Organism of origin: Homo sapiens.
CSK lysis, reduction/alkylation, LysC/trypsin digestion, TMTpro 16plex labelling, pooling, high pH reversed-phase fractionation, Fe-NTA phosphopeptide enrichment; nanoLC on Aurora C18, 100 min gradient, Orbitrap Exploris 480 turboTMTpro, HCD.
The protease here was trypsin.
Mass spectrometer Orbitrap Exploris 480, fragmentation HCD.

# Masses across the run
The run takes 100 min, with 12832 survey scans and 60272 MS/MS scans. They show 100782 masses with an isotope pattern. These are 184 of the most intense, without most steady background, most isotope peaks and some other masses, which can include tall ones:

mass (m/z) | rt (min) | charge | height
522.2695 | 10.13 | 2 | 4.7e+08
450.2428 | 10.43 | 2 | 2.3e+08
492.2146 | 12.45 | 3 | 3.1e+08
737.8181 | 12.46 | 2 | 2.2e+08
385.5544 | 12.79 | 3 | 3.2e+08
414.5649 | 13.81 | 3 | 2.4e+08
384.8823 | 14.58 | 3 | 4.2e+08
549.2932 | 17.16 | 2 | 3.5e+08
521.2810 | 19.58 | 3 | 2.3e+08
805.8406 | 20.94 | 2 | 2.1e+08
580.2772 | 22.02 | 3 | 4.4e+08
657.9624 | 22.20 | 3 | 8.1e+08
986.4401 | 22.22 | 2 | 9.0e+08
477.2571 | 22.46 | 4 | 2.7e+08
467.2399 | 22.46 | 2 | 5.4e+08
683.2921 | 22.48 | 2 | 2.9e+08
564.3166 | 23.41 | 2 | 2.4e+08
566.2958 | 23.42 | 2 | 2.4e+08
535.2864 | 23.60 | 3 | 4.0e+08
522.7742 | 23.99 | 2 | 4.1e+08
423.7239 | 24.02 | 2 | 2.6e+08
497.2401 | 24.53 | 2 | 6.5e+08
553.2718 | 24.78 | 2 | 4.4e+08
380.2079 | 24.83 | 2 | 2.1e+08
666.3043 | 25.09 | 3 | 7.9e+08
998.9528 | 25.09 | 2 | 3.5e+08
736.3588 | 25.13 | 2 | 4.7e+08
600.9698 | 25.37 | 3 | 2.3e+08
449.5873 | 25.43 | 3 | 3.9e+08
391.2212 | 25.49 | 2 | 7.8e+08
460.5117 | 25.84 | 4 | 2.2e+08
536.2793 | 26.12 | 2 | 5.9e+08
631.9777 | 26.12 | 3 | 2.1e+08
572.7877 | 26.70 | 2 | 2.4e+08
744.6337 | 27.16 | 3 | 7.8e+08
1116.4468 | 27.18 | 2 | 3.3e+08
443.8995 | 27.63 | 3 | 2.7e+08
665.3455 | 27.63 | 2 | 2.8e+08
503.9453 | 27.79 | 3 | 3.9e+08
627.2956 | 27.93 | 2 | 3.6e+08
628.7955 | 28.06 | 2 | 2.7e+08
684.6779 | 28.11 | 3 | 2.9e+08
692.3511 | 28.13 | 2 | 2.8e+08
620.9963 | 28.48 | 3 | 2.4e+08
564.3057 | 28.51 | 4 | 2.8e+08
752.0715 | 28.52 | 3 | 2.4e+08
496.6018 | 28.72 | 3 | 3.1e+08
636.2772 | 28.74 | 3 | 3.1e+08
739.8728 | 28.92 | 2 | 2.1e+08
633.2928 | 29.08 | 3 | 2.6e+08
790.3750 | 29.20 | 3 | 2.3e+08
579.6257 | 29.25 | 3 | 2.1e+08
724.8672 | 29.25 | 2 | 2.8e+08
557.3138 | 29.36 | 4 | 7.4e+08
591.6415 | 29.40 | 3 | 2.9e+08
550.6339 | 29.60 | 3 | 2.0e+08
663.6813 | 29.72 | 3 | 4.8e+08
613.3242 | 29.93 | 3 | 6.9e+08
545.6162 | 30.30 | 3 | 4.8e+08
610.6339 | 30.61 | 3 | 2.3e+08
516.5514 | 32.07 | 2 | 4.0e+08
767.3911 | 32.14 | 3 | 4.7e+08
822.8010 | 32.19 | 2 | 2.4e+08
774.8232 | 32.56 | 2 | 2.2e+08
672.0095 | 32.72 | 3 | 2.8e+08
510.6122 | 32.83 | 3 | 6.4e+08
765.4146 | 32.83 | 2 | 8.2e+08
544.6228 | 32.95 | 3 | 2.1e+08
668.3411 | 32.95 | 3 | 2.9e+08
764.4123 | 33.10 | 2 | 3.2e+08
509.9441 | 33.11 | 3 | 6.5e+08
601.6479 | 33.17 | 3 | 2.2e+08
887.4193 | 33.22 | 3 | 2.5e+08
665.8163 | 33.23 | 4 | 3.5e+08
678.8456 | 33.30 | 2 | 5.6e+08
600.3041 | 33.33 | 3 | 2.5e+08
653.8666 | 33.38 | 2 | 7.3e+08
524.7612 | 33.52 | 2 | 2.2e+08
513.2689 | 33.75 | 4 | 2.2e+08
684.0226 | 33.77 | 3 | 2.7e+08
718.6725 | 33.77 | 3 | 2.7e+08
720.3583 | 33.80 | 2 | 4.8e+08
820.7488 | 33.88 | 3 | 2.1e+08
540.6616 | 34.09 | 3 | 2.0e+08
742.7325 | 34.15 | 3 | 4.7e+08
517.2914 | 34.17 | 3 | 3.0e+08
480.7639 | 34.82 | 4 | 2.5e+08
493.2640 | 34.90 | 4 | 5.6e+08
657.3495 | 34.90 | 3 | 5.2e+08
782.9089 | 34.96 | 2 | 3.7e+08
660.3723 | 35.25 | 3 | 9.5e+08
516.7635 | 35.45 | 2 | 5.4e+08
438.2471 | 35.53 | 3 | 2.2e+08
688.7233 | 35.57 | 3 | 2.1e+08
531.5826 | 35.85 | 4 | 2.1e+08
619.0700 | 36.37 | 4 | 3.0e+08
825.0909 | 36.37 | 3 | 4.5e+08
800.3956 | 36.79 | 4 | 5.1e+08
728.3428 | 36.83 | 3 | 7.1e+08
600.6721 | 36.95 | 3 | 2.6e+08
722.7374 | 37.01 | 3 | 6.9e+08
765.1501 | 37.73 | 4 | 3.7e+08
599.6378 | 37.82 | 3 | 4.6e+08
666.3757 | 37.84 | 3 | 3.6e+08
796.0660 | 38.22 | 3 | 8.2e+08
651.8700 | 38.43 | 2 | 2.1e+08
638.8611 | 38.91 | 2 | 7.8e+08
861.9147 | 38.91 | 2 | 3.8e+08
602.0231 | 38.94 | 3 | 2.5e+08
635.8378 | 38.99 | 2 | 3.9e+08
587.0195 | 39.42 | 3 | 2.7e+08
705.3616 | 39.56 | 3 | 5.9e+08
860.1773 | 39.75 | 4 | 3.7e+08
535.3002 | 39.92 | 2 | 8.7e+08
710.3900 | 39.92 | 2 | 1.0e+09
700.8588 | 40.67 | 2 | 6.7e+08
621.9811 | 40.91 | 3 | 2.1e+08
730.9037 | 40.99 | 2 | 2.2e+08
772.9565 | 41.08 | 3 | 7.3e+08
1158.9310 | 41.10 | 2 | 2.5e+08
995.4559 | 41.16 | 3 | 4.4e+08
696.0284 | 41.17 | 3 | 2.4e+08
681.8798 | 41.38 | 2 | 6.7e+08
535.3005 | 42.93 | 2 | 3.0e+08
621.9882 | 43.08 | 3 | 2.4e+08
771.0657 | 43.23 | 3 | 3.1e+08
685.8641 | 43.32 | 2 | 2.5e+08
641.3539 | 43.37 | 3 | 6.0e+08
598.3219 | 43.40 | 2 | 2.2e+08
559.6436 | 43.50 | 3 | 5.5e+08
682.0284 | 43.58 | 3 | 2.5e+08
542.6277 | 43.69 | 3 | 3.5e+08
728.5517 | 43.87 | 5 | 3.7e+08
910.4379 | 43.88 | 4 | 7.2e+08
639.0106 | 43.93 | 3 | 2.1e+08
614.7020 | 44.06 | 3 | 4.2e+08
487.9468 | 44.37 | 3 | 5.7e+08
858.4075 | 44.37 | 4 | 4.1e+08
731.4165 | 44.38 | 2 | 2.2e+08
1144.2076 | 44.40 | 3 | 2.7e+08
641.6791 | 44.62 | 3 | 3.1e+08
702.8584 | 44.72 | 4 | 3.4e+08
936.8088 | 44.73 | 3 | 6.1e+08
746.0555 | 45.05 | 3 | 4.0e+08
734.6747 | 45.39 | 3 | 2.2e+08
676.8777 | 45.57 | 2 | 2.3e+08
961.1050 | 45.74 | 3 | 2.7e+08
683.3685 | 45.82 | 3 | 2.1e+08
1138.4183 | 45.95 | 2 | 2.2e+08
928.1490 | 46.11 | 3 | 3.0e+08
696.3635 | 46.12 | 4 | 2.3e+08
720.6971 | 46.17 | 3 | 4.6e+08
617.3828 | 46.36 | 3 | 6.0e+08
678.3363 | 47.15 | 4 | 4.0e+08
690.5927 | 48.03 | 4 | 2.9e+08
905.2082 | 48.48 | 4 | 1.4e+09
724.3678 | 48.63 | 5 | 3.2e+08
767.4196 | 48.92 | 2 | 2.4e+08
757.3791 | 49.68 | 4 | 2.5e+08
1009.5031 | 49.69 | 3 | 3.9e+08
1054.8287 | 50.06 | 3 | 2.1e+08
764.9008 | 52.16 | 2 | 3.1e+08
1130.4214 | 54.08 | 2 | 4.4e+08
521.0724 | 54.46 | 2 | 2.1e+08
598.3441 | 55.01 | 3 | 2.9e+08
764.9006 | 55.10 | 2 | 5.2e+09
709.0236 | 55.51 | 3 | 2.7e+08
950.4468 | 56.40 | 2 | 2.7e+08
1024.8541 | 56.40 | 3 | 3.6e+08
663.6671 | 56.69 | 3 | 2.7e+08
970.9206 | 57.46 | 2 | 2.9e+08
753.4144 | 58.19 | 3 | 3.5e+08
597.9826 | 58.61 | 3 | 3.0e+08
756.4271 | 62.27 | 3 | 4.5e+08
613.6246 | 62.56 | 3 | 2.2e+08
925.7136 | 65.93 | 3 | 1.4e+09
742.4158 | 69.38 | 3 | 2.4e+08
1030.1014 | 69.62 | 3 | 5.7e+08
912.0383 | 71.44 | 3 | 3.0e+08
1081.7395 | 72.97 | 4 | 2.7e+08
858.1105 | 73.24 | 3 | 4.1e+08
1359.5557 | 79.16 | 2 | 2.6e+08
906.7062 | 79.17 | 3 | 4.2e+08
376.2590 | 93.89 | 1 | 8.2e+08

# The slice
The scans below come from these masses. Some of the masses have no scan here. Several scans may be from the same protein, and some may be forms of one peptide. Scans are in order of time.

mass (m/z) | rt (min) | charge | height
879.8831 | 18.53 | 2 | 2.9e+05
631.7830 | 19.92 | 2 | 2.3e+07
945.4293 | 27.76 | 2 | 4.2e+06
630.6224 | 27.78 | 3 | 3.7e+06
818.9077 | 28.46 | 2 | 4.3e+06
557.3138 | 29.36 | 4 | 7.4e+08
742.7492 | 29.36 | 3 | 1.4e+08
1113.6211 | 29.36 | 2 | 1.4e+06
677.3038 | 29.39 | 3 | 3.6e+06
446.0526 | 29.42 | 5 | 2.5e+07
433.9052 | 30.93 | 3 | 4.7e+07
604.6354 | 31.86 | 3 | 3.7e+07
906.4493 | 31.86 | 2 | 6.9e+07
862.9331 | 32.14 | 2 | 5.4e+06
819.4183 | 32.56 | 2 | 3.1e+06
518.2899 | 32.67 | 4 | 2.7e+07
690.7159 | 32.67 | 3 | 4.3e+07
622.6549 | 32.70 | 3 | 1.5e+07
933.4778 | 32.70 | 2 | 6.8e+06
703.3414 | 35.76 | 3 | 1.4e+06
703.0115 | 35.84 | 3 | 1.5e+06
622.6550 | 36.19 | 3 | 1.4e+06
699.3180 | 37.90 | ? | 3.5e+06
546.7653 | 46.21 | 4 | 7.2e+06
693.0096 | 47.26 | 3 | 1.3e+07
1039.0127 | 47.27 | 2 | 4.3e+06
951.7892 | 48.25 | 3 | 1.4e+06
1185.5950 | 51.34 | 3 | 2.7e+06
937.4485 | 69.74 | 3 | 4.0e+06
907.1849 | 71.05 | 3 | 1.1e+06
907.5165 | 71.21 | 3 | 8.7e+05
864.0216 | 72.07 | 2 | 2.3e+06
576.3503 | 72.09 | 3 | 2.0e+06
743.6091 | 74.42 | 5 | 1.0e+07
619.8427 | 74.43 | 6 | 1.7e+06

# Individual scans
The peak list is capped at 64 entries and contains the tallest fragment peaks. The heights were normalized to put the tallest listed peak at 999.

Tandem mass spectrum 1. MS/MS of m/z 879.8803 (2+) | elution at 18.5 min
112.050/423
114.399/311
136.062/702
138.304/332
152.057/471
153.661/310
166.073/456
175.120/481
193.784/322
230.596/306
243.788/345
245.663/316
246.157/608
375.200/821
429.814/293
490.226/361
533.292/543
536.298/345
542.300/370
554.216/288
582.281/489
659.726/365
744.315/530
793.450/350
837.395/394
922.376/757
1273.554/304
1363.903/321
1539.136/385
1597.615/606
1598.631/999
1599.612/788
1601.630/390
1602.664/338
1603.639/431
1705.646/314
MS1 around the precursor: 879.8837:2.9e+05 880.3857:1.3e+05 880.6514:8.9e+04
Putative IDs: {"[TMTpro]-SGSGEDESSEDEAR": 0.90}
Assignments:
375.200 → y3
922.376 → y8
246.157 → y2
175.120 → y1
837.395 → b6
490.226 → y4
536.298 → b3

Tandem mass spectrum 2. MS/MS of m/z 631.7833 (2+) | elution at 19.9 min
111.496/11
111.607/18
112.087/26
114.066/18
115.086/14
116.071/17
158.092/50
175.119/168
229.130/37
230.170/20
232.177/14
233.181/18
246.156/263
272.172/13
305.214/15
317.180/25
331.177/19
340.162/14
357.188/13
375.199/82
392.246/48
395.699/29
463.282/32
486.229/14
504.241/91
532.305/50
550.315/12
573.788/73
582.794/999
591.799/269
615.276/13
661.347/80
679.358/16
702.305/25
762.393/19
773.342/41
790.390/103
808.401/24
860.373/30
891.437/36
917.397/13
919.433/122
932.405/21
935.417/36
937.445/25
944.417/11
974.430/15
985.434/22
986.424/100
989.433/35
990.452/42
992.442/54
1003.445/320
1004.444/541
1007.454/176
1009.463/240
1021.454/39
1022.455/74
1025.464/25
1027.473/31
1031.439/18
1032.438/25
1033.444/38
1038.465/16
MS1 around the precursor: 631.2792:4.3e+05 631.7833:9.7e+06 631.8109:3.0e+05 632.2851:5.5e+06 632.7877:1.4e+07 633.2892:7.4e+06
Putative IDs: {"[TMTpro]-SAS[Phospho]EEEAR": 0.99}
Assignments:
582.794 → precursor-98^2+
246.156 → y2
175.119 → y1
919.433 → b6-98
790.390 → b5-98
504.241 → y4
375.199 → y3
661.347 → b4-98
158.092 → y1-17
532.305 → b3-98
392.246 → b1
773.342 → y7-98
229.130 → y2-17
463.282 → b2
112.087 → immonium R-17
702.305 → y6-98
305.214 → tag ion
486.229 → y4-18
357.188 → y3-18
615.276 → y5-18

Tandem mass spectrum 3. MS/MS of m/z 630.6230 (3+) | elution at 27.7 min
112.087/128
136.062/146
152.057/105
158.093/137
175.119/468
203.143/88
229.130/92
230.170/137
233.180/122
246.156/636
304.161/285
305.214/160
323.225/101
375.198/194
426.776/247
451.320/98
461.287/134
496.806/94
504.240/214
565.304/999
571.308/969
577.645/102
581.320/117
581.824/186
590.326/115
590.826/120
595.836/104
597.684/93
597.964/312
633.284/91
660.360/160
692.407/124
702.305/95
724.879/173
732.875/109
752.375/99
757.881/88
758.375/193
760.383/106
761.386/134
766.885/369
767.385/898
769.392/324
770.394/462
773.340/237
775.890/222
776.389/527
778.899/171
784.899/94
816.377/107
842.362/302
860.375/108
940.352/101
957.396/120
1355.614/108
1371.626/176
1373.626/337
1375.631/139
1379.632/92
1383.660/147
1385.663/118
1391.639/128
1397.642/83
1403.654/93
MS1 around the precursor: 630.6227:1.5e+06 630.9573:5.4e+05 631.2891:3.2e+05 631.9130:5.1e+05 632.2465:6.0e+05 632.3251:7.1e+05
Relative to scan 2, the neutral mass is about 627.30 Da heavier. Recurring here: scan 2's y1, y2, y3 and y4.
Putative IDs: {"[TMTpro]-K[TMTpro]DS[Phospho]AS[Phospho]EEEAR": 0.99}
Assignments:
246.156 → y2
175.119 → y1
597.964 → precursor-98^3+
426.776 → b2^2+
773.340 → y7-98
504.240 → y4
375.198 → y3
305.214 → tag ion
158.093 → y1-17
461.287 → b3-98^2+
112.087 → immonium R-17
702.305 → y6-98
496.806 → b4-98^2+
229.130 → y2-17
633.284 → y5

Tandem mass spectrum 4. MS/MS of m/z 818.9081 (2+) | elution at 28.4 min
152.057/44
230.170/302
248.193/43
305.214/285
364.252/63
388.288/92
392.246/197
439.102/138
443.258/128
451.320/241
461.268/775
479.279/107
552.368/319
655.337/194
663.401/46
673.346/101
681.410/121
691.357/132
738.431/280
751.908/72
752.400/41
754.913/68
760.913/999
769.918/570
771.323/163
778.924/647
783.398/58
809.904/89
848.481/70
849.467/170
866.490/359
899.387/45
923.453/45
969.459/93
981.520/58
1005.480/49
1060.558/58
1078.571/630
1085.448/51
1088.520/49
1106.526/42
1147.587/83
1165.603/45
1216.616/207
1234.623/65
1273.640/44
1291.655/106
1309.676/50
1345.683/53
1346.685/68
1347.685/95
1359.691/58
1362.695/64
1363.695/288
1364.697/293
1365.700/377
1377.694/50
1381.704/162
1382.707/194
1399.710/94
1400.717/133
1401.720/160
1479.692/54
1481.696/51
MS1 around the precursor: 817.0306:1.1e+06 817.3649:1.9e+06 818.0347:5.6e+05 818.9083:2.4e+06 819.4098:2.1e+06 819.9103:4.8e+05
Putative IDs: {"[TMTpro]-SS[Phospho]PDQGETK[TMTpro]": 0.99}
Assignments:
461.268 → b2-98
1078.571 → y7
769.918 → precursor-98^2+
866.490 → y5
552.368 → y2
305.214 → tag ion
738.431 → y4
451.320 → y1
392.246 → b1
849.467 → y5-17
771.323 → b4
681.410 → y3
673.346 → b4-98
809.904 → precursor-18^2+
1147.587 → y8-98
848.481 → y5-18
364.252 → a1
981.520 → y6
1060.558 → y7-18
1085.448 → b7
1088.520 → b8-98
663.401 → y3-18
899.387 → b5

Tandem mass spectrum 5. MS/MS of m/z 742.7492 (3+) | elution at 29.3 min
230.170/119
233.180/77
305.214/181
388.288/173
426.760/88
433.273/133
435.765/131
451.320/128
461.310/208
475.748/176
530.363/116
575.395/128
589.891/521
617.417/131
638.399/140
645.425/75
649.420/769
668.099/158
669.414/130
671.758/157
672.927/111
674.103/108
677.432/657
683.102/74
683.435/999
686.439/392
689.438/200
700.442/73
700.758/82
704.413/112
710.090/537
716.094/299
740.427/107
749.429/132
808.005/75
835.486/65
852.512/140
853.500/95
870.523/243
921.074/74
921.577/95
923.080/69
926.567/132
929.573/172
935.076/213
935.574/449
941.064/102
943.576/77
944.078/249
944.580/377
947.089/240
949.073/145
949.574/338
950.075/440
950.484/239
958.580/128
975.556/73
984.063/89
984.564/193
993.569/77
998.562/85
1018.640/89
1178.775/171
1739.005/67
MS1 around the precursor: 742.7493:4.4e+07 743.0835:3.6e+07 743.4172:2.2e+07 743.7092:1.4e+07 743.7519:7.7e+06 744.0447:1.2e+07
Putative IDs: {"[TMTpro]-RRS[Phospho]PS[Phospho]PK[TMTpro]PTK[TMTpro]": 0.99}
Assignments:
649.420 → y3
710.090 → precursor-98^3+
589.891 → y5^2+
686.439 → b3-98
950.484 → b5-98
461.310 → b1
305.214 → tag ion
475.748 → b5-98^2+
1178.775 → y5
617.417 → b2
451.320 → y1
672.927 → y7-98^2+
740.427 → b7-98^2+

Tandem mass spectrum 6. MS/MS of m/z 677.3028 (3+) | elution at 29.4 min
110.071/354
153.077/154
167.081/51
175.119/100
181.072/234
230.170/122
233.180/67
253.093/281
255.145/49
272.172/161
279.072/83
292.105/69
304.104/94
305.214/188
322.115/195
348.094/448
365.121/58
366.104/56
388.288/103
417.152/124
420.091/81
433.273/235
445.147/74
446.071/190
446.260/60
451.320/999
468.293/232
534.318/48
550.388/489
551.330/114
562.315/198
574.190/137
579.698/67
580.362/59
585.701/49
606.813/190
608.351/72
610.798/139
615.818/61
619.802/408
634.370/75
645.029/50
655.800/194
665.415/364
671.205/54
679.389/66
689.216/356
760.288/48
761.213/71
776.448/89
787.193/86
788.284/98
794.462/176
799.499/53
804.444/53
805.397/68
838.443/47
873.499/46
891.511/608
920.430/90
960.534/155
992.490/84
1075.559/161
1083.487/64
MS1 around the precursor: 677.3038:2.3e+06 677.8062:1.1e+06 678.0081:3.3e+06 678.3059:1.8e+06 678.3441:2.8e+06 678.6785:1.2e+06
Putative IDs: {"[TMTpro]-QENEDSSDATT[Phospho]PVPR": 0.80, "something unlisted": 0.20}
Assignments:
433.273 → b1
468.293 → y4
562.315 → b2
305.214 → tag ion
272.172 → y2
551.330 → y5-98
175.119 → y1
920.430 → b5
805.397 → b4
255.145 → y2-17
534.318 → a2
838.443 → y8-98

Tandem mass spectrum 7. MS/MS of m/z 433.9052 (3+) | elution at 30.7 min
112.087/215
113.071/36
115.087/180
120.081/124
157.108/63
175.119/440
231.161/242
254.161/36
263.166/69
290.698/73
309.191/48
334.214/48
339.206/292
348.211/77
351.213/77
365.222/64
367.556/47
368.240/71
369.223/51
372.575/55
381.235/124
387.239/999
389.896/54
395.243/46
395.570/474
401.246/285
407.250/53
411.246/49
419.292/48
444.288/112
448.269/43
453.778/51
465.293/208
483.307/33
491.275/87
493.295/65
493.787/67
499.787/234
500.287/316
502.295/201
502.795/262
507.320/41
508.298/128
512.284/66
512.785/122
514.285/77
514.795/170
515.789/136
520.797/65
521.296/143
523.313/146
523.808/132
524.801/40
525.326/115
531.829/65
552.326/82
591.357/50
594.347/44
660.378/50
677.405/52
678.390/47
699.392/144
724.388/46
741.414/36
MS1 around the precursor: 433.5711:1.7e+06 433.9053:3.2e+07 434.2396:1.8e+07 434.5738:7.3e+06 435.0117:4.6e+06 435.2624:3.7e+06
Putative IDs: {"[TMTpro]-RFS[Phospho]PPRR": 0.80, "something unlisted": 0.20}
Assignments:
175.119 → y1
339.206 → b3-98^2+
401.246 → precursor-98^3+
231.161 → b1^2+
112.087 → immonium R-17
508.298 → y4-17
120.081 → immonium F
525.326 → y4
351.213 → int. PPR
263.166 → y4^2+
157.108 → y1-18
677.405 → b3-98
591.357 → b2-17
411.246 → y3-17
594.347 → y5-98
741.414 → y6-98

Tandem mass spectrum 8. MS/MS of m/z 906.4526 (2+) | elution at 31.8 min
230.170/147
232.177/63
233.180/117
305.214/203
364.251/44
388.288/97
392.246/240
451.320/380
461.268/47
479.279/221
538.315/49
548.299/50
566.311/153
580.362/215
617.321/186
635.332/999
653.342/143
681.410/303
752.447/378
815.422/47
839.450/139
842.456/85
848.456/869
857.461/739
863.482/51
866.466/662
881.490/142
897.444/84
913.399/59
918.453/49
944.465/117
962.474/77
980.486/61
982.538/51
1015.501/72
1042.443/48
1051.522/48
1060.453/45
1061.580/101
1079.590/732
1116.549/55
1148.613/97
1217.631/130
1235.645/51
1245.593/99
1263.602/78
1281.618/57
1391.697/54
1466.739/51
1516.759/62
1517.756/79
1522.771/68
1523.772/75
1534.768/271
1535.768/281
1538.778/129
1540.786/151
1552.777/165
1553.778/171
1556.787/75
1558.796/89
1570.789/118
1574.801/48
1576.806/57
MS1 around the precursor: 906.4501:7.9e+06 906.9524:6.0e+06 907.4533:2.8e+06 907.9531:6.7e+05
Putative IDs: {"[TMTpro]-SSSS[Phospho]PTEATEK[TMTpro]": 0.99}
Assignments:
635.332 → b4-98
857.461 → precursor-98^2+
1079.590 → y7
451.320 → y1
752.447 → y4
681.410 → y3
392.246 → b1
479.279 → b2
580.362 → y2
305.214 → tag ion
566.311 → b3
881.490 → y5
1061.580 → y7-18
1148.613 → y8-98
897.444 → precursor-18^2+
1263.602 → b10-98
962.474 → b7-98
913.399 → b6-18
863.482 → y5-18
1235.645 → y9-98
982.538 → y6
548.299 → b3-18
538.315 → a3
1042.443 → b7-18
461.268 → b2-18
1060.453 → b7
364.251 → a1

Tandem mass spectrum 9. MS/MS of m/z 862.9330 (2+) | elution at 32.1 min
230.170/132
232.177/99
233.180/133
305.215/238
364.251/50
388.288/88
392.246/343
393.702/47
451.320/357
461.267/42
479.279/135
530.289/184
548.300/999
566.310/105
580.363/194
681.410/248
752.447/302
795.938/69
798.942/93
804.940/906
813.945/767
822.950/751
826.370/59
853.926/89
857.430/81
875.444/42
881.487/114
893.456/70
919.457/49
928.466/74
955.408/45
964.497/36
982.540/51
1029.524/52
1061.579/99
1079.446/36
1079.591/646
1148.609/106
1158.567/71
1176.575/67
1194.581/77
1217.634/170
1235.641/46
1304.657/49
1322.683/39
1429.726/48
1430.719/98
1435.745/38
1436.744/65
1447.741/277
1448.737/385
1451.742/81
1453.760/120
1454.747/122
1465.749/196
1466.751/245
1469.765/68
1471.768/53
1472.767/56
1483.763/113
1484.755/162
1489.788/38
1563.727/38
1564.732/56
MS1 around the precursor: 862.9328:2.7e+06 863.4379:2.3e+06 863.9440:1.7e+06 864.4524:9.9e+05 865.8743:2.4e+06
Against scan 8, the neutral mass is about 87.04 Da lighter. Recurring here: scan 8's b2, y1, y2, y3, y4, y5, y6 and y7.
Putative IDs: {"[TMTpro]-SSS[Phospho]PTEATEK[TMTpro]": 0.99}
Assignments:
548.300 → b3-98
813.945 → precursor-98^2+
1079.591 → y7
451.320 → y1
392.246 → b1
752.447 → y4
681.410 → y3
305.215 → tag ion
580.363 → y2
479.279 → b2
881.487 → y5
1148.609 → y8-98
1061.579 → y7-18
853.926 → precursor-18^2+
1176.575 → b9-98
826.370 → b5-18
982.540 → y6
364.251 → a1
1235.641 → y9-98
955.408 → b6-18
461.267 → b2-18
875.444 → b6-98

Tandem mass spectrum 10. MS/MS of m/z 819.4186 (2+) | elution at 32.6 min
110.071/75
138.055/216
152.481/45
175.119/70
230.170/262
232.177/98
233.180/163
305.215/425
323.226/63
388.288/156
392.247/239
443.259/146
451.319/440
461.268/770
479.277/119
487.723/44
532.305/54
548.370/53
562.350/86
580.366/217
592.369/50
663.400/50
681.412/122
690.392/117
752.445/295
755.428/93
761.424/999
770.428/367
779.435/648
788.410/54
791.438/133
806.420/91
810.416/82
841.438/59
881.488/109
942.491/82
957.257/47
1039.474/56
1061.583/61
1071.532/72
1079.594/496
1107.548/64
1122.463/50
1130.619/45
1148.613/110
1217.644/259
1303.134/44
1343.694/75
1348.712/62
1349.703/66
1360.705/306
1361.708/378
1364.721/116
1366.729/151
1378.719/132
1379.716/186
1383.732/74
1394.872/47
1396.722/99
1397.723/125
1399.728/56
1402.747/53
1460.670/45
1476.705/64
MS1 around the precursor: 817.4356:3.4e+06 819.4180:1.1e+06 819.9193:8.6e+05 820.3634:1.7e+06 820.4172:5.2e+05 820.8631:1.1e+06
Against scan 9, the neutral mass is about 87.03 Da lighter. Recurring here: scan 9's b1, y1, y2, y3, y4, y5 and y7.
Putative IDs: {"[TMTpro]-SS[Phospho]PTEATEK[TMTpro]": 0.95}
Assignments:
461.268 → b2-98
1079.594 → y7
451.319 → y1
305.215 → tag ion
770.428 → precursor-98^2+
752.445 → y4
392.247 → b1
580.366 → y2
681.412 → y3
1148.613 → y8-98
881.488 → y5
562.350 → y2-18
810.416 → precursor-18^2+
1061.583 → y7-18
788.410 → b5-98
663.400 → y3-18

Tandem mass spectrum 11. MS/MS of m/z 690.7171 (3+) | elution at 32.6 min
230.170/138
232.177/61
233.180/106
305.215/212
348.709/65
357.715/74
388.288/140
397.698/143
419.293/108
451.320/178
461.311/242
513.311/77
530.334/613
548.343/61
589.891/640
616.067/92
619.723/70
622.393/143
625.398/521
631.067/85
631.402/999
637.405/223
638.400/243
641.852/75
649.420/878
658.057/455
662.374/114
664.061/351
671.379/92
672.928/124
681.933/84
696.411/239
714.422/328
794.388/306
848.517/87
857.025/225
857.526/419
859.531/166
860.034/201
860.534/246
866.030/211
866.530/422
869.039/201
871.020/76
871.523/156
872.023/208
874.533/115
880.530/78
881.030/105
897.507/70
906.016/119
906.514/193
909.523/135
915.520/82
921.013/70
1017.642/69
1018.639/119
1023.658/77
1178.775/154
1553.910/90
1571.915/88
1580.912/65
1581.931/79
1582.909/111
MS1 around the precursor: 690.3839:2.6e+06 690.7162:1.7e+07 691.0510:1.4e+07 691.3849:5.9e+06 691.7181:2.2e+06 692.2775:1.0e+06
Relative to scan 5, this peptide measures about 156.10 Da lighter. Shared peaks include scan 5's b1, y1, y3, y5 and y5^2+.
Putative IDs: {"[TMTpro]-RS[Phospho]PS[Phospho]PK[TMTpro]PTK[TMTpro]": 0.99}
Assignments:
649.420 → y3
589.891 → y5^2+
530.334 → b2-98
658.057 → precursor-98^3+
794.388 → b4-98
461.311 → b1
305.215 → tag ion
451.320 → y1
1178.775 → y5
397.698 → b4-98^2+
672.928 → y7-98^2+
662.374 → b6-98^2+

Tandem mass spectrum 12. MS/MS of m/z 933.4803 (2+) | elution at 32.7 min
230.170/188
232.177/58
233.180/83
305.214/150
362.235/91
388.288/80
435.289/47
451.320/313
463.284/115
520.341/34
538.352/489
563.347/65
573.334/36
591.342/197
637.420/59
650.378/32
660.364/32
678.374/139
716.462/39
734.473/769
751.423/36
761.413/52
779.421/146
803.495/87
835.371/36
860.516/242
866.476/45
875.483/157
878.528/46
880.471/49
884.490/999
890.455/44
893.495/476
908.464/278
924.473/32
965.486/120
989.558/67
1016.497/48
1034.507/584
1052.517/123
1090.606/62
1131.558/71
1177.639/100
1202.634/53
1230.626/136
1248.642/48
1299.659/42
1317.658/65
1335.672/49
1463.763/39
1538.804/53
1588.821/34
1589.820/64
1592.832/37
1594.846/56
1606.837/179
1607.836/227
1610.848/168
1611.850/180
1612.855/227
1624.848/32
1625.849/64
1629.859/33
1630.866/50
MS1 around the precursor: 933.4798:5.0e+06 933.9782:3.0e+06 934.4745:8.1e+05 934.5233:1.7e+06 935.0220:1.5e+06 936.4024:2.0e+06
Putative IDs: {"[TMTpro]-GTQSTEGS[Phospho]PVSK[TMTpro]": 0.99}
Assignments:
884.490 → precursor-98^2+
734.473 → y4
1034.507 → b8-98
538.352 → y2
451.320 → y1
908.464 → b6
860.516 → y6-98
591.342 → b3
305.214 → tag ion
779.421 → b5
678.374 → b4
1230.626 → b10-98
965.486 → b7
463.284 → b2
1177.639 → y9-98
362.235 → b1
803.495 → y5-98
1131.558 → b9-98
989.558 → y7-98
1317.658 → b11-98
563.347 → a3
1090.606 → y8-98
637.420 → y3
761.413 → b5-18
880.471 → a6
435.289 → a2
890.455 → b6-18
716.462 → y4-18
573.334 → b3-18
751.423 → a5
520.341 → y2-18
924.473 → precursor-18^2+
660.364 → b4-18
650.378 → a4

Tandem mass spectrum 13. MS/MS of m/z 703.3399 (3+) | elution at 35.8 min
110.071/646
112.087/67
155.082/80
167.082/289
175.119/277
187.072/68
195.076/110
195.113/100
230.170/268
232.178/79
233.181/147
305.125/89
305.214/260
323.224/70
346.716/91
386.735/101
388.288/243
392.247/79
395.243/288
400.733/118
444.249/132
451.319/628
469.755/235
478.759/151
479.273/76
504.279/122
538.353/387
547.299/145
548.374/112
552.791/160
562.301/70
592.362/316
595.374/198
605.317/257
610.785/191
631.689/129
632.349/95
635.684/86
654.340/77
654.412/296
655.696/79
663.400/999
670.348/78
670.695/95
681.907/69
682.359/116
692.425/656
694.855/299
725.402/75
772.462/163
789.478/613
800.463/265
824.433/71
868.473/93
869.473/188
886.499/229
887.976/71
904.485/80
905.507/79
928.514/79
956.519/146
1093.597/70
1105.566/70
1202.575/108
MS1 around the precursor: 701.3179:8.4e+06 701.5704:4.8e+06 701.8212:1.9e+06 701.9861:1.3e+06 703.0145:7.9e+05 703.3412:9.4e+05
Putative IDs: {"[TMTpro]-SSIAHSS[Phospho]PS[Phospho]PPGSK[TMTpro] selected as M+1": 0.95, "[TMTpro]-SSIAHS[Phospho]SPS[Phospho]PPGSK[TMTpro] selected as M+1": 0.05}
These differ only in where the modification sits.
Assignments for the first candidate:
663.400 → b4
692.425 → y4
110.071 → immonium H
451.319 → y1
789.478 → y5
538.353 → y2
592.362 → b3
395.243 → y5^2+
800.463 → b5
305.214 → tag ion
595.374 → y3
610.785 → b9-98^2+
869.473 → b6-18
772.462 → a5
478.759 → b7-98^2+
956.519 → b7-98
444.249 → b6^2+
400.733 → b5^2+
195.113 → int. PP
346.716 → y4^2+
155.082 → int. PG
392.247 → b1
670.348 → precursor-98^3+

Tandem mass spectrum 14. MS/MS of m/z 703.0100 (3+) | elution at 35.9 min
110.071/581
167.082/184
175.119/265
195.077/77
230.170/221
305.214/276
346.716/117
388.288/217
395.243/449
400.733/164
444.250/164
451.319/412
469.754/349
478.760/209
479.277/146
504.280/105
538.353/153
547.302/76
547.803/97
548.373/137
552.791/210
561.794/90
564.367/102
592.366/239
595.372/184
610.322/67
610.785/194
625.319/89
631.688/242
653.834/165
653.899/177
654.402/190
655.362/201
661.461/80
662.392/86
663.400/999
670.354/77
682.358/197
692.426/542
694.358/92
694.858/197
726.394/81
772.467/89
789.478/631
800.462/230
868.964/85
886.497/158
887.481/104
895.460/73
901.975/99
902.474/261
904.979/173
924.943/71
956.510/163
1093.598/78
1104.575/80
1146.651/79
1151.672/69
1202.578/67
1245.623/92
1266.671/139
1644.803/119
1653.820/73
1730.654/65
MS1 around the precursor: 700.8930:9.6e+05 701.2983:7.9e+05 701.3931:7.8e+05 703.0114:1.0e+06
Putative IDs: {"[TMTpro]-SSIAHSS[Phospho]PS[Phospho]PPGSK[TMTpro]": 0.99}
Assignments:
663.400 → b4
789.478 → y5
110.071 → immonium H
692.426 → y4
395.243 → y5^2+
451.319 → y1
305.214 → tag ion
592.366 → b3
800.462 → b5
478.760 → b7-98^2+
610.785 → b9-98^2+
595.372 → y3
400.733 → b5^2+
444.250 → b6^2+
956.510 → b7-98
538.353 → y2
479.277 → b2
346.716 → y4^2+
887.481 → b6
564.367 → a3
772.467 → a5
670.354 → precursor-98^3+

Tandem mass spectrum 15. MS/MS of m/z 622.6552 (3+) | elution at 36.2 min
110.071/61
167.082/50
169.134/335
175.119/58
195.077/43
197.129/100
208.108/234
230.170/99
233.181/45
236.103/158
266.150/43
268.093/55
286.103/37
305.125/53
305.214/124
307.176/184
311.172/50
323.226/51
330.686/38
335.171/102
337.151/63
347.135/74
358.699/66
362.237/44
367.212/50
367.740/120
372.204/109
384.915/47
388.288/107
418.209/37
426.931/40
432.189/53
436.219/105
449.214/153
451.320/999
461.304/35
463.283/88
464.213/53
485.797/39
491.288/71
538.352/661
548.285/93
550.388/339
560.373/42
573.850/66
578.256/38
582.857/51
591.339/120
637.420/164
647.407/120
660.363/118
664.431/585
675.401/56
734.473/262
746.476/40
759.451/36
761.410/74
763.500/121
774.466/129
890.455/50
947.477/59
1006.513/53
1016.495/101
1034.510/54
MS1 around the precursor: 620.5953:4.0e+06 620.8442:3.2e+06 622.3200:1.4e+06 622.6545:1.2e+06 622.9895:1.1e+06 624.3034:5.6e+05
Same neutral mass as scan 12, at another charge, but 4 min later. A modification may sit on another residue here, which would move the fragments between the two sites. The peaks in common include scan 12's b1, b2, b3, y1, y2, y3 and y4.
Putative IDs: {"[TMTpro]-GTQS[Phospho]TEGSPVSK[TMTpro]": 0.85, "[TMTpro]-GTQST[Phospho]EGSPVSK[TMTpro]": 0.10}
These differ only in where the modification sits.
Assignments for the first candidate:
451.320 → y1
538.352 → y2
734.473 → y4
637.420 → y3
305.214 → tag ion
591.339 → b3
367.740 → y4^2+
660.363 → b4-98
463.283 → b2
761.410 → b5-98
947.477 → b7-98
1034.510 → b8-98
890.455 → b6-98
362.237 → b1

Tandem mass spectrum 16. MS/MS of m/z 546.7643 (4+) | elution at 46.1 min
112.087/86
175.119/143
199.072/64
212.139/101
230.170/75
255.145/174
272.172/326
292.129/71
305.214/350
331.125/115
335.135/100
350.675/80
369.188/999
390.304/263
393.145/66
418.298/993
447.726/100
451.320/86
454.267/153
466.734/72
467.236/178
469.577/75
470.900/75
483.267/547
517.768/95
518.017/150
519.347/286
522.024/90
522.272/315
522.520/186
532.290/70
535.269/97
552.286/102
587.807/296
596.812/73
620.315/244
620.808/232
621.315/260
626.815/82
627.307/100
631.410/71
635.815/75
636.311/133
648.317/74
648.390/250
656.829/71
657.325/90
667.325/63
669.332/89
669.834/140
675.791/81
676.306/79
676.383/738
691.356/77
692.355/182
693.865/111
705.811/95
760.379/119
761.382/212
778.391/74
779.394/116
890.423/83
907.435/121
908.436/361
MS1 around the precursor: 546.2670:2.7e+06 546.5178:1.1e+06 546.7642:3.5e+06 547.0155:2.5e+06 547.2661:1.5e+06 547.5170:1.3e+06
Putative IDs: none found

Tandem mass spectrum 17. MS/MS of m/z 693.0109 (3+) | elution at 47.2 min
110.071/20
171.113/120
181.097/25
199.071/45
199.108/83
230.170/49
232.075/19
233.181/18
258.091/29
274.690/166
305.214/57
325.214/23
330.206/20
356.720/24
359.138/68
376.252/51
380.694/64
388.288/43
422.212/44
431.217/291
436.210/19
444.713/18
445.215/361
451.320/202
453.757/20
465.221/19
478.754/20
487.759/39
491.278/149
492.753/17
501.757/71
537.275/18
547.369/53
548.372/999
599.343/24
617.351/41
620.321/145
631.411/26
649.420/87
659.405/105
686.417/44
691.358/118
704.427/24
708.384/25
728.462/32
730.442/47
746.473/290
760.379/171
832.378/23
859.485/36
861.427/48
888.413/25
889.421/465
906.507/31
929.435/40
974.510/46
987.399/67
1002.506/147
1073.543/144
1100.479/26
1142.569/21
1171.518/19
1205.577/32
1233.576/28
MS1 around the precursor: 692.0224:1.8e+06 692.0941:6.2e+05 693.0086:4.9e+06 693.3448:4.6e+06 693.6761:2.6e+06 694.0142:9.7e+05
Putative IDs: {"[TMTpro]-ADEAS[Phospho]ELAC[Carbamidomethyl]PTPK[TMTpro]": 0.99}
Assignments:
548.372 → y2
889.421 → b6-98
746.473 → y4
451.320 → y1
760.379 → b5-98
274.690 → y2^2+
491.278 → b2
1002.506 → b7-98
620.321 → b3
1073.543 → b8-98
171.113 → int. PT-28
691.358 → b4
649.420 → y3
199.108 → int. PT
359.138 → int. C[Carbamidomethyl]PT
987.399 → b6
305.214 → tag ion
376.252 → b1
728.462 → y4-18
906.507 → y5
258.091 → int. C[Carbamidomethyl]P
1233.576 → b9-98
631.411 → y3-18
1100.479 → b7
181.097 → int. PT-18
325.214 → y3^2+
453.757 → y5^2+
232.075 → int. AC[Carbamidomethyl]
1171.518 → b8

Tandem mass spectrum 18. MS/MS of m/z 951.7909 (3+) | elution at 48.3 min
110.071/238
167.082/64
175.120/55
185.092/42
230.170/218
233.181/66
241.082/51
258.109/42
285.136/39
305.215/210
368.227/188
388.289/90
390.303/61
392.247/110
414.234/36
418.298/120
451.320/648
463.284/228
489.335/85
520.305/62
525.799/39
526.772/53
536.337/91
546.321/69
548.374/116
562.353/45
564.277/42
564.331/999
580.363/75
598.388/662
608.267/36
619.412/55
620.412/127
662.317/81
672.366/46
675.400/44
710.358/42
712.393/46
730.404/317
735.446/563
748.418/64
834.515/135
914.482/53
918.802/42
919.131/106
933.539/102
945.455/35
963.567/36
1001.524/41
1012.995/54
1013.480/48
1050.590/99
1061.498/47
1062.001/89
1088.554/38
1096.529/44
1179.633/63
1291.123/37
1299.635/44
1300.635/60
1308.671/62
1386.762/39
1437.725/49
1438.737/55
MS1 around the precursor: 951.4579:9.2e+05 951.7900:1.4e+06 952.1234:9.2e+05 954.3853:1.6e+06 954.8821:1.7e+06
Putative IDs: {"[TMTpro]-SATPS[Phospho]PSSSTQEEESEVHFK[TMTpro] selected as M+1": 0.70, "[TMTpro]-SATPSPS[Phospho]SSTQEEESEVHFK[TMTpro] selected as M+1": 0.15, "[TMTpro]-SATPSPSS[Phospho]STQEEESEVHFK[TMTpro] selected as M+1": 0.05}
These differ only in where the modification sits.
Assignments for the first candidate:
564.331 → b3
598.388 → y2
451.320 → y1
735.446 → y3
730.404 → b5-98
110.071 → immonium H
463.284 → b2
305.215 → tag ion
368.227 → y3^2+
834.515 → y4
392.247 → b1
919.131 → precursor-98^3+ M+1
1050.590 → y6
536.337 → a3
546.321 → b3-18
167.082 → int. PS-18
1179.633 → y7
1308.671 → y8
1438.737 → y9 M+1
1012.995 → y15^2+
914.482 → b7-98
1437.725 → y9
185.092 → int. PS
258.109 → int. QE
918.802 → precursor-98^3+
710.358 → y9-18^2+
1001.524 → b8-98
525.799 → y6^2+
285.136 → int. HF
1088.554 → b9-98
963.567 → y5
945.455 → precursor-18^3+

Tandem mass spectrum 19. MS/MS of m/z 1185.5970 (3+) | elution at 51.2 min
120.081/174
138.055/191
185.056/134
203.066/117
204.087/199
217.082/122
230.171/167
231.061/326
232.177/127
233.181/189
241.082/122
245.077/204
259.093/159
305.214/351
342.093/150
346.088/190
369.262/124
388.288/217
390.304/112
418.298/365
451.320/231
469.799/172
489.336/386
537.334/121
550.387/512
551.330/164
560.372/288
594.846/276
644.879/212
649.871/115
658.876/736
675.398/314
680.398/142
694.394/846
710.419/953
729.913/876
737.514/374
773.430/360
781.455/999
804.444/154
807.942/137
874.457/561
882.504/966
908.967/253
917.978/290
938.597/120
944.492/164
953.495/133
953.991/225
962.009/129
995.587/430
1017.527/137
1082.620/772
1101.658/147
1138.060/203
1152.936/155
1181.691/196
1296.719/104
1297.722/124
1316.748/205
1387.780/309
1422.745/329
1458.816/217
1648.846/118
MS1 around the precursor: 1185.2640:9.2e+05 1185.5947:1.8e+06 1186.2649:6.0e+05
Putative IDs: no confident match

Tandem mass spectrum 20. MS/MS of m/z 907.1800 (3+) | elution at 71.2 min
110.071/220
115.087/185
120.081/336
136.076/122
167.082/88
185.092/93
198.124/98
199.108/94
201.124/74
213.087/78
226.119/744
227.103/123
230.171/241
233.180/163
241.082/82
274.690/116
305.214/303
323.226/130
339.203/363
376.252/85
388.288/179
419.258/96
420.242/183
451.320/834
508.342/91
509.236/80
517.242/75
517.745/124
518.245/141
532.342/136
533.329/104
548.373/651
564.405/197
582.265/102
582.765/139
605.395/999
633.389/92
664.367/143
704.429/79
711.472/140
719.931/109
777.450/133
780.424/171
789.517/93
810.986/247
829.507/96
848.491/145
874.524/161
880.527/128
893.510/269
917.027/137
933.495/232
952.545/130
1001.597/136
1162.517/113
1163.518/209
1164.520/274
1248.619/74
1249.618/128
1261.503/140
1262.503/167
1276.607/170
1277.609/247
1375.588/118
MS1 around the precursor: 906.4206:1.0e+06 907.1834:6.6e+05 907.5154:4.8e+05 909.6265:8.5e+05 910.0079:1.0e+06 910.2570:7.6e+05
Putative IDs: {"[TMTpro]-DIMLATGK[TMTpro]LS[Phospho]PDAIPGK[TMTpro]": 0.98}
Assignments:
605.395 → y3
451.320 → y1
339.203 → int. AIPG
305.214 → tag ion
810.986 → b10-98^2+
420.242 → b1
874.524 → precursor-98^3+
848.491 → b5
664.367 → b3
917.027 → b12-98^2+
1001.597 → y7
777.450 → b4
952.545 → b13-98^2+
719.931 → b8^2+
533.329 → b2
789.517 → y5
508.342 → y2

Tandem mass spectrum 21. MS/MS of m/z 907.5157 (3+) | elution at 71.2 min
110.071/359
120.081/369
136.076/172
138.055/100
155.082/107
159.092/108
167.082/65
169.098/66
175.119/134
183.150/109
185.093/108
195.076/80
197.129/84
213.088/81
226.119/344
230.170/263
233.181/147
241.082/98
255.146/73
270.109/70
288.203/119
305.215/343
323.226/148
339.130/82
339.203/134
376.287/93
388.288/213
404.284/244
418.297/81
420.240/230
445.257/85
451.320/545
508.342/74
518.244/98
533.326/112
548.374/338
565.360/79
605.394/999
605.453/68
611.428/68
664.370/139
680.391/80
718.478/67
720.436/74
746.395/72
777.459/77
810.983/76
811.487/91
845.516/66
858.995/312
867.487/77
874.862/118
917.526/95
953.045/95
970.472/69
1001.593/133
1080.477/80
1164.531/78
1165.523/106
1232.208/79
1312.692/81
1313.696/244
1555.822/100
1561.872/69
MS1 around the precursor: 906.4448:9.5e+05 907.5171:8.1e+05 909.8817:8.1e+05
Putative IDs: {"[TMTpro]-DIMLATGK[TMTpro]LS[Phospho]PDAIPGK[TMTpro] selected as M+1": 0.85, "[TMTpro]-DIMLAT[Phospho]GK[TMTpro]LSPDAIPGK[TMTpro] selected as M+1": 0.10}
These differ only in where the modification sits.
Assignments for the first candidate:
605.394 → y3
451.320 → y1
305.215 → tag ion
420.240 → b1
664.370 → b3
339.203 → int. AIPG
1001.593 → y7
533.326 → b2
811.487 → b10-98^2+ M+1
810.983 → b10-98^2+
508.342 → y2
718.478 → y4

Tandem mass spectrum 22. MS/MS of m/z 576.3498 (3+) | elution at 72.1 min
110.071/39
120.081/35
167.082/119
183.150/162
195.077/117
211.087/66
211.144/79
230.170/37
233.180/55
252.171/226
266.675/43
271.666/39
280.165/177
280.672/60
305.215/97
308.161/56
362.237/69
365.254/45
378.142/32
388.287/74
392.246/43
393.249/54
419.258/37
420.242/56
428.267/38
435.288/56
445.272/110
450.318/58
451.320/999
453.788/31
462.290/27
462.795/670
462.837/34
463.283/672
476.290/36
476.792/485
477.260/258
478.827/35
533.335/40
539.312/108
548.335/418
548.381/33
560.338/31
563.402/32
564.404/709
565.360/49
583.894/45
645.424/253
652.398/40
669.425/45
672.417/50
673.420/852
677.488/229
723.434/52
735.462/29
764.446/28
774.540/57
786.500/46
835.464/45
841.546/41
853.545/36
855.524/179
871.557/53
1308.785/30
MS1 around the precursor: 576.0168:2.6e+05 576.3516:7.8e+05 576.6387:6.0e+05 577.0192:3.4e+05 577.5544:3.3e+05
Putative IDs: {"[TMTpro]-GTPLIS[Phospho]PLIK[TMTpro]": 0.99}
Assignments:
451.320 → y1
673.420 → b4
564.404 → y2
463.283 → b2
645.424 → a4
677.488 → y3
855.524 → b6-98
183.150 → int. PL-28
445.272 → b2-18
305.215 → tag ion
211.144 → int. PL
362.237 → b1
774.540 → y4
435.288 → a2
786.500 → b5
583.894 → y8-98^2+
478.827 → y6-98^2+
378.142 → int. IS[Phospho]P
560.338 → b3

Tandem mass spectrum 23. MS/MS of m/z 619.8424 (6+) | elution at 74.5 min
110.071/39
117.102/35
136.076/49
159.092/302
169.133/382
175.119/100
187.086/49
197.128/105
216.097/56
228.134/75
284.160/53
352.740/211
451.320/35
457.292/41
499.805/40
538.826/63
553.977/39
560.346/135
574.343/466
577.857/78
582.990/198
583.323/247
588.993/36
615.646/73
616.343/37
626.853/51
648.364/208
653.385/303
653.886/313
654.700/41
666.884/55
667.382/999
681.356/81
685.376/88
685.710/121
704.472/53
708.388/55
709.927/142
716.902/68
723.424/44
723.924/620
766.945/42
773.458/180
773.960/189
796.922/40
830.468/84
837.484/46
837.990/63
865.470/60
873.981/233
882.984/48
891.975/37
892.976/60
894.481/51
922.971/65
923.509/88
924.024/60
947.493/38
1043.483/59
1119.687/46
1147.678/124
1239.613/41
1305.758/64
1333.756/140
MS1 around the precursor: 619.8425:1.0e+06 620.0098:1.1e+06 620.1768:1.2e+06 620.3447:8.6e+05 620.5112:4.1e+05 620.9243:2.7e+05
Putative IDs: {"[TMTpro]-LIRPEYAWIVQPVSGAVYDRPGAS[Phospho]PK[TMTpro]R": 0.99}
Assignments:
667.382 → b8^2+
723.924 → b9^2+
574.343 → b7^2+
169.133 → int. PV-28
159.092 → immonium W
873.981 → y14-98^2+
352.740 → y3^2+
773.960 → b10^2+ M+1
773.458 → b10^2+
1333.756 → b8
1147.678 → b7
197.128 → int. PV
175.119 → y1
923.509 → y15-98^2+
830.468 → y13-98^2+
577.857 → y8-98^2+
228.134 → int. VQ
615.646 → y14^3+
716.902 → y10-98^2+
922.971 → y14^2+
1305.758 → a8
538.826 → b6^2+
837.990 → b11^2+ M+1
216.097 → int. SGA
284.160 → int. PVS
704.472 → y3
136.076 → immonium Y
837.484 → b11^2+
1119.687 → a7
457.292 → b5^2+
499.805 → y7-98^2+

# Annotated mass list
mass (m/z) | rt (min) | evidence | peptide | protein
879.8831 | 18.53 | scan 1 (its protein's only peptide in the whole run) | [TMTpro]-SGSGEDESSEDEAR | PAF1 (rests on one peptide)
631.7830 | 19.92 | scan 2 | [TMTpro]-SAS[Phospho]EEEAR | LYAR
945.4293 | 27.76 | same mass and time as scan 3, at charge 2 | [TMTpro]-K[TMTpro]DS[Phospho]AS[Phospho]EEEAR | LYAR
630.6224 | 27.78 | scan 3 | [TMTpro]-K[TMTpro]DS[Phospho]AS[Phospho]EEEAR | LYAR
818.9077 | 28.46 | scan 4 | [TMTpro]-SS[Phospho]PDQGETK[TMTpro] | TOX2
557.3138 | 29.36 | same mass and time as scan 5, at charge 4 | [TMTpro]-RRS[Phospho]PS[Phospho]PK[TMTpro]PTK[TMTpro] | RNPS1
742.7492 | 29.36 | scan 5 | [TMTpro]-RRS[Phospho]PS[Phospho]PK[TMTpro]PTK[TMTpro] | RNPS1
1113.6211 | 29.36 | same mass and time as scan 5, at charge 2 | [TMTpro]-RRS[Phospho]PS[Phospho]PK[TMTpro]PTK[TMTpro] | RNPS1
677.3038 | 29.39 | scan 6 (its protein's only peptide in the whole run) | [TMTpro]-QENEDSSDATT[Phospho]PVPR (uncertain) | NFRKB, if the peptide is right (rests on one peptide)
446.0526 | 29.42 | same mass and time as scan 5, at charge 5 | [TMTpro]-RRS[Phospho]PS[Phospho]PK[TMTpro]PTK[TMTpro] | RNPS1
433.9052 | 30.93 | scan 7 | [TMTpro]-RFS[Phospho]PPRR (uncertain) | RNPS1, if the peptide is right
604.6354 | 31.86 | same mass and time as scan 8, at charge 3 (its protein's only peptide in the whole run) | [TMTpro]-SSSS[Phospho]PTEATEK[TMTpro] | MRC2 (rests on one peptide)
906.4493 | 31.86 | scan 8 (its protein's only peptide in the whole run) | [TMTpro]-SSSS[Phospho]PTEATEK[TMTpro] | MRC2 (rests on one peptide)
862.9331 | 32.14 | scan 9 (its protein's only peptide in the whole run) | [TMTpro]-SSS[Phospho]PTEATEK[TMTpro] | MRC2 (rests on one peptide)
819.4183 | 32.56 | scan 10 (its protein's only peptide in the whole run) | [TMTpro]-SS[Phospho]PTEATEK[TMTpro] | MRC2 (rests on one peptide)
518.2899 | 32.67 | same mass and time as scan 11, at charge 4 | [TMTpro]-RS[Phospho]PS[Phospho]PK[TMTpro]PTK[TMTpro] | RNPS1
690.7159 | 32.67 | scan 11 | [TMTpro]-RS[Phospho]PS[Phospho]PK[TMTpro]PTK[TMTpro] | RNPS1
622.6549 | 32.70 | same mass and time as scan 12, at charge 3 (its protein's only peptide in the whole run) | [TMTpro]-GTQSTEGS[Phospho]PVSK[TMTpro] | FAM83D (rests on one peptide)
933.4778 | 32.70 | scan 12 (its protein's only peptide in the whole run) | [TMTpro]-GTQSTEGS[Phospho]PVSK[TMTpro] | FAM83D (rests on one peptide)
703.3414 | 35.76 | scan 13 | [TMTpro]-SSIAHSS[Phospho]PS[Phospho]PPGSK[TMTpro] selected as M+1 (site uncertain) | TOX2
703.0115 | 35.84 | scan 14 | [TMTpro]-SSIAHSS[Phospho]PS[Phospho]PPGSK[TMTpro] | TOX2
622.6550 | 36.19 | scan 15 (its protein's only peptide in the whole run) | [TMTpro]-GTQS[Phospho]TEGSPVSK[TMTpro] (site uncertain) | FAM83D (rests on one peptide)
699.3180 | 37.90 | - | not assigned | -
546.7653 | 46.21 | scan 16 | not assigned | -
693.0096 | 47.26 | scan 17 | [TMTpro]-ADEAS[Phospho]ELAC[Carbamidomethyl]PTPK[TMTpro] | FASN
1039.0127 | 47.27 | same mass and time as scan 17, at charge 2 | [TMTpro]-ADEAS[Phospho]ELAC[Carbamidomethyl]PTPK[TMTpro] | FASN
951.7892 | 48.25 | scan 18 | [TMTpro]-SATPS[Phospho]PSSSTQEEESEVHFK[TMTpro] selected as M+1 (site uncertain) | TOX2
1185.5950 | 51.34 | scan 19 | not assigned | -
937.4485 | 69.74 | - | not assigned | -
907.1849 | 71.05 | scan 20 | [TMTpro]-DIMLATGK[TMTpro]LS[Phospho]PDAIPGK[TMTpro] | FASN
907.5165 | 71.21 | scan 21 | [TMTpro]-DIMLATGK[TMTpro]LS[Phospho]PDAIPGK[TMTpro] selected as M+1 (site uncertain) | FASN
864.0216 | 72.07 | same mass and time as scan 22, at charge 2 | [TMTpro]-GTPLIS[Phospho]PLIK[TMTpro] | FASN
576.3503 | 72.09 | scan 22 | [TMTpro]-GTPLIS[Phospho]PLIK[TMTpro] | FASN
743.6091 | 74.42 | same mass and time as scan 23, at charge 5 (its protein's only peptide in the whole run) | [TMTpro]-LIRPEYAWIVQPVSGAVYDRPGAS[Phospho]PK[TMTpro]R | NUP160 (rests on one peptide)
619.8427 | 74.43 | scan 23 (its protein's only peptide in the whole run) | [TMTpro]-LIRPEYAWIVQPVSGAVYDRPGAS[Phospho]PK[TMTpro]R | NUP160 (rests on one peptide)

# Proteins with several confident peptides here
- Scans 2 and 3: 2 peptides of Cell growth-regulating nucleolar protein (LYAR, Q9NX58). These scans cover residues 256-265 of its 379 residues.
- Scans 4, 13, 14 and 18: 3 peptides of TOX high mobility group box family member 2 (TOX2, Q96NM4). These scans cover residues 193-226 and 303-311 of its 488 residues.
- Scans 5 and 11: 2 peptides of RNA-binding protein with serine-rich domain 1 (RNPS1, Q15287). These scans cover residues 153-162 of its 305 residues. Scan 7 may belong here too.
- Scans 8, 9 and 10: 3 peptides of C-type mannose receptor 2 (MRC2, Q9UBG0). These scans cover residues 1455-1465 of its 1479 residues.
- Scans 17, 20, 21 and 22: 3 peptides of Fatty acid synthase (FASN, P49327). These scans cover residues 826-835, 1575-1591 and 2194-2206 of its 2511 residues.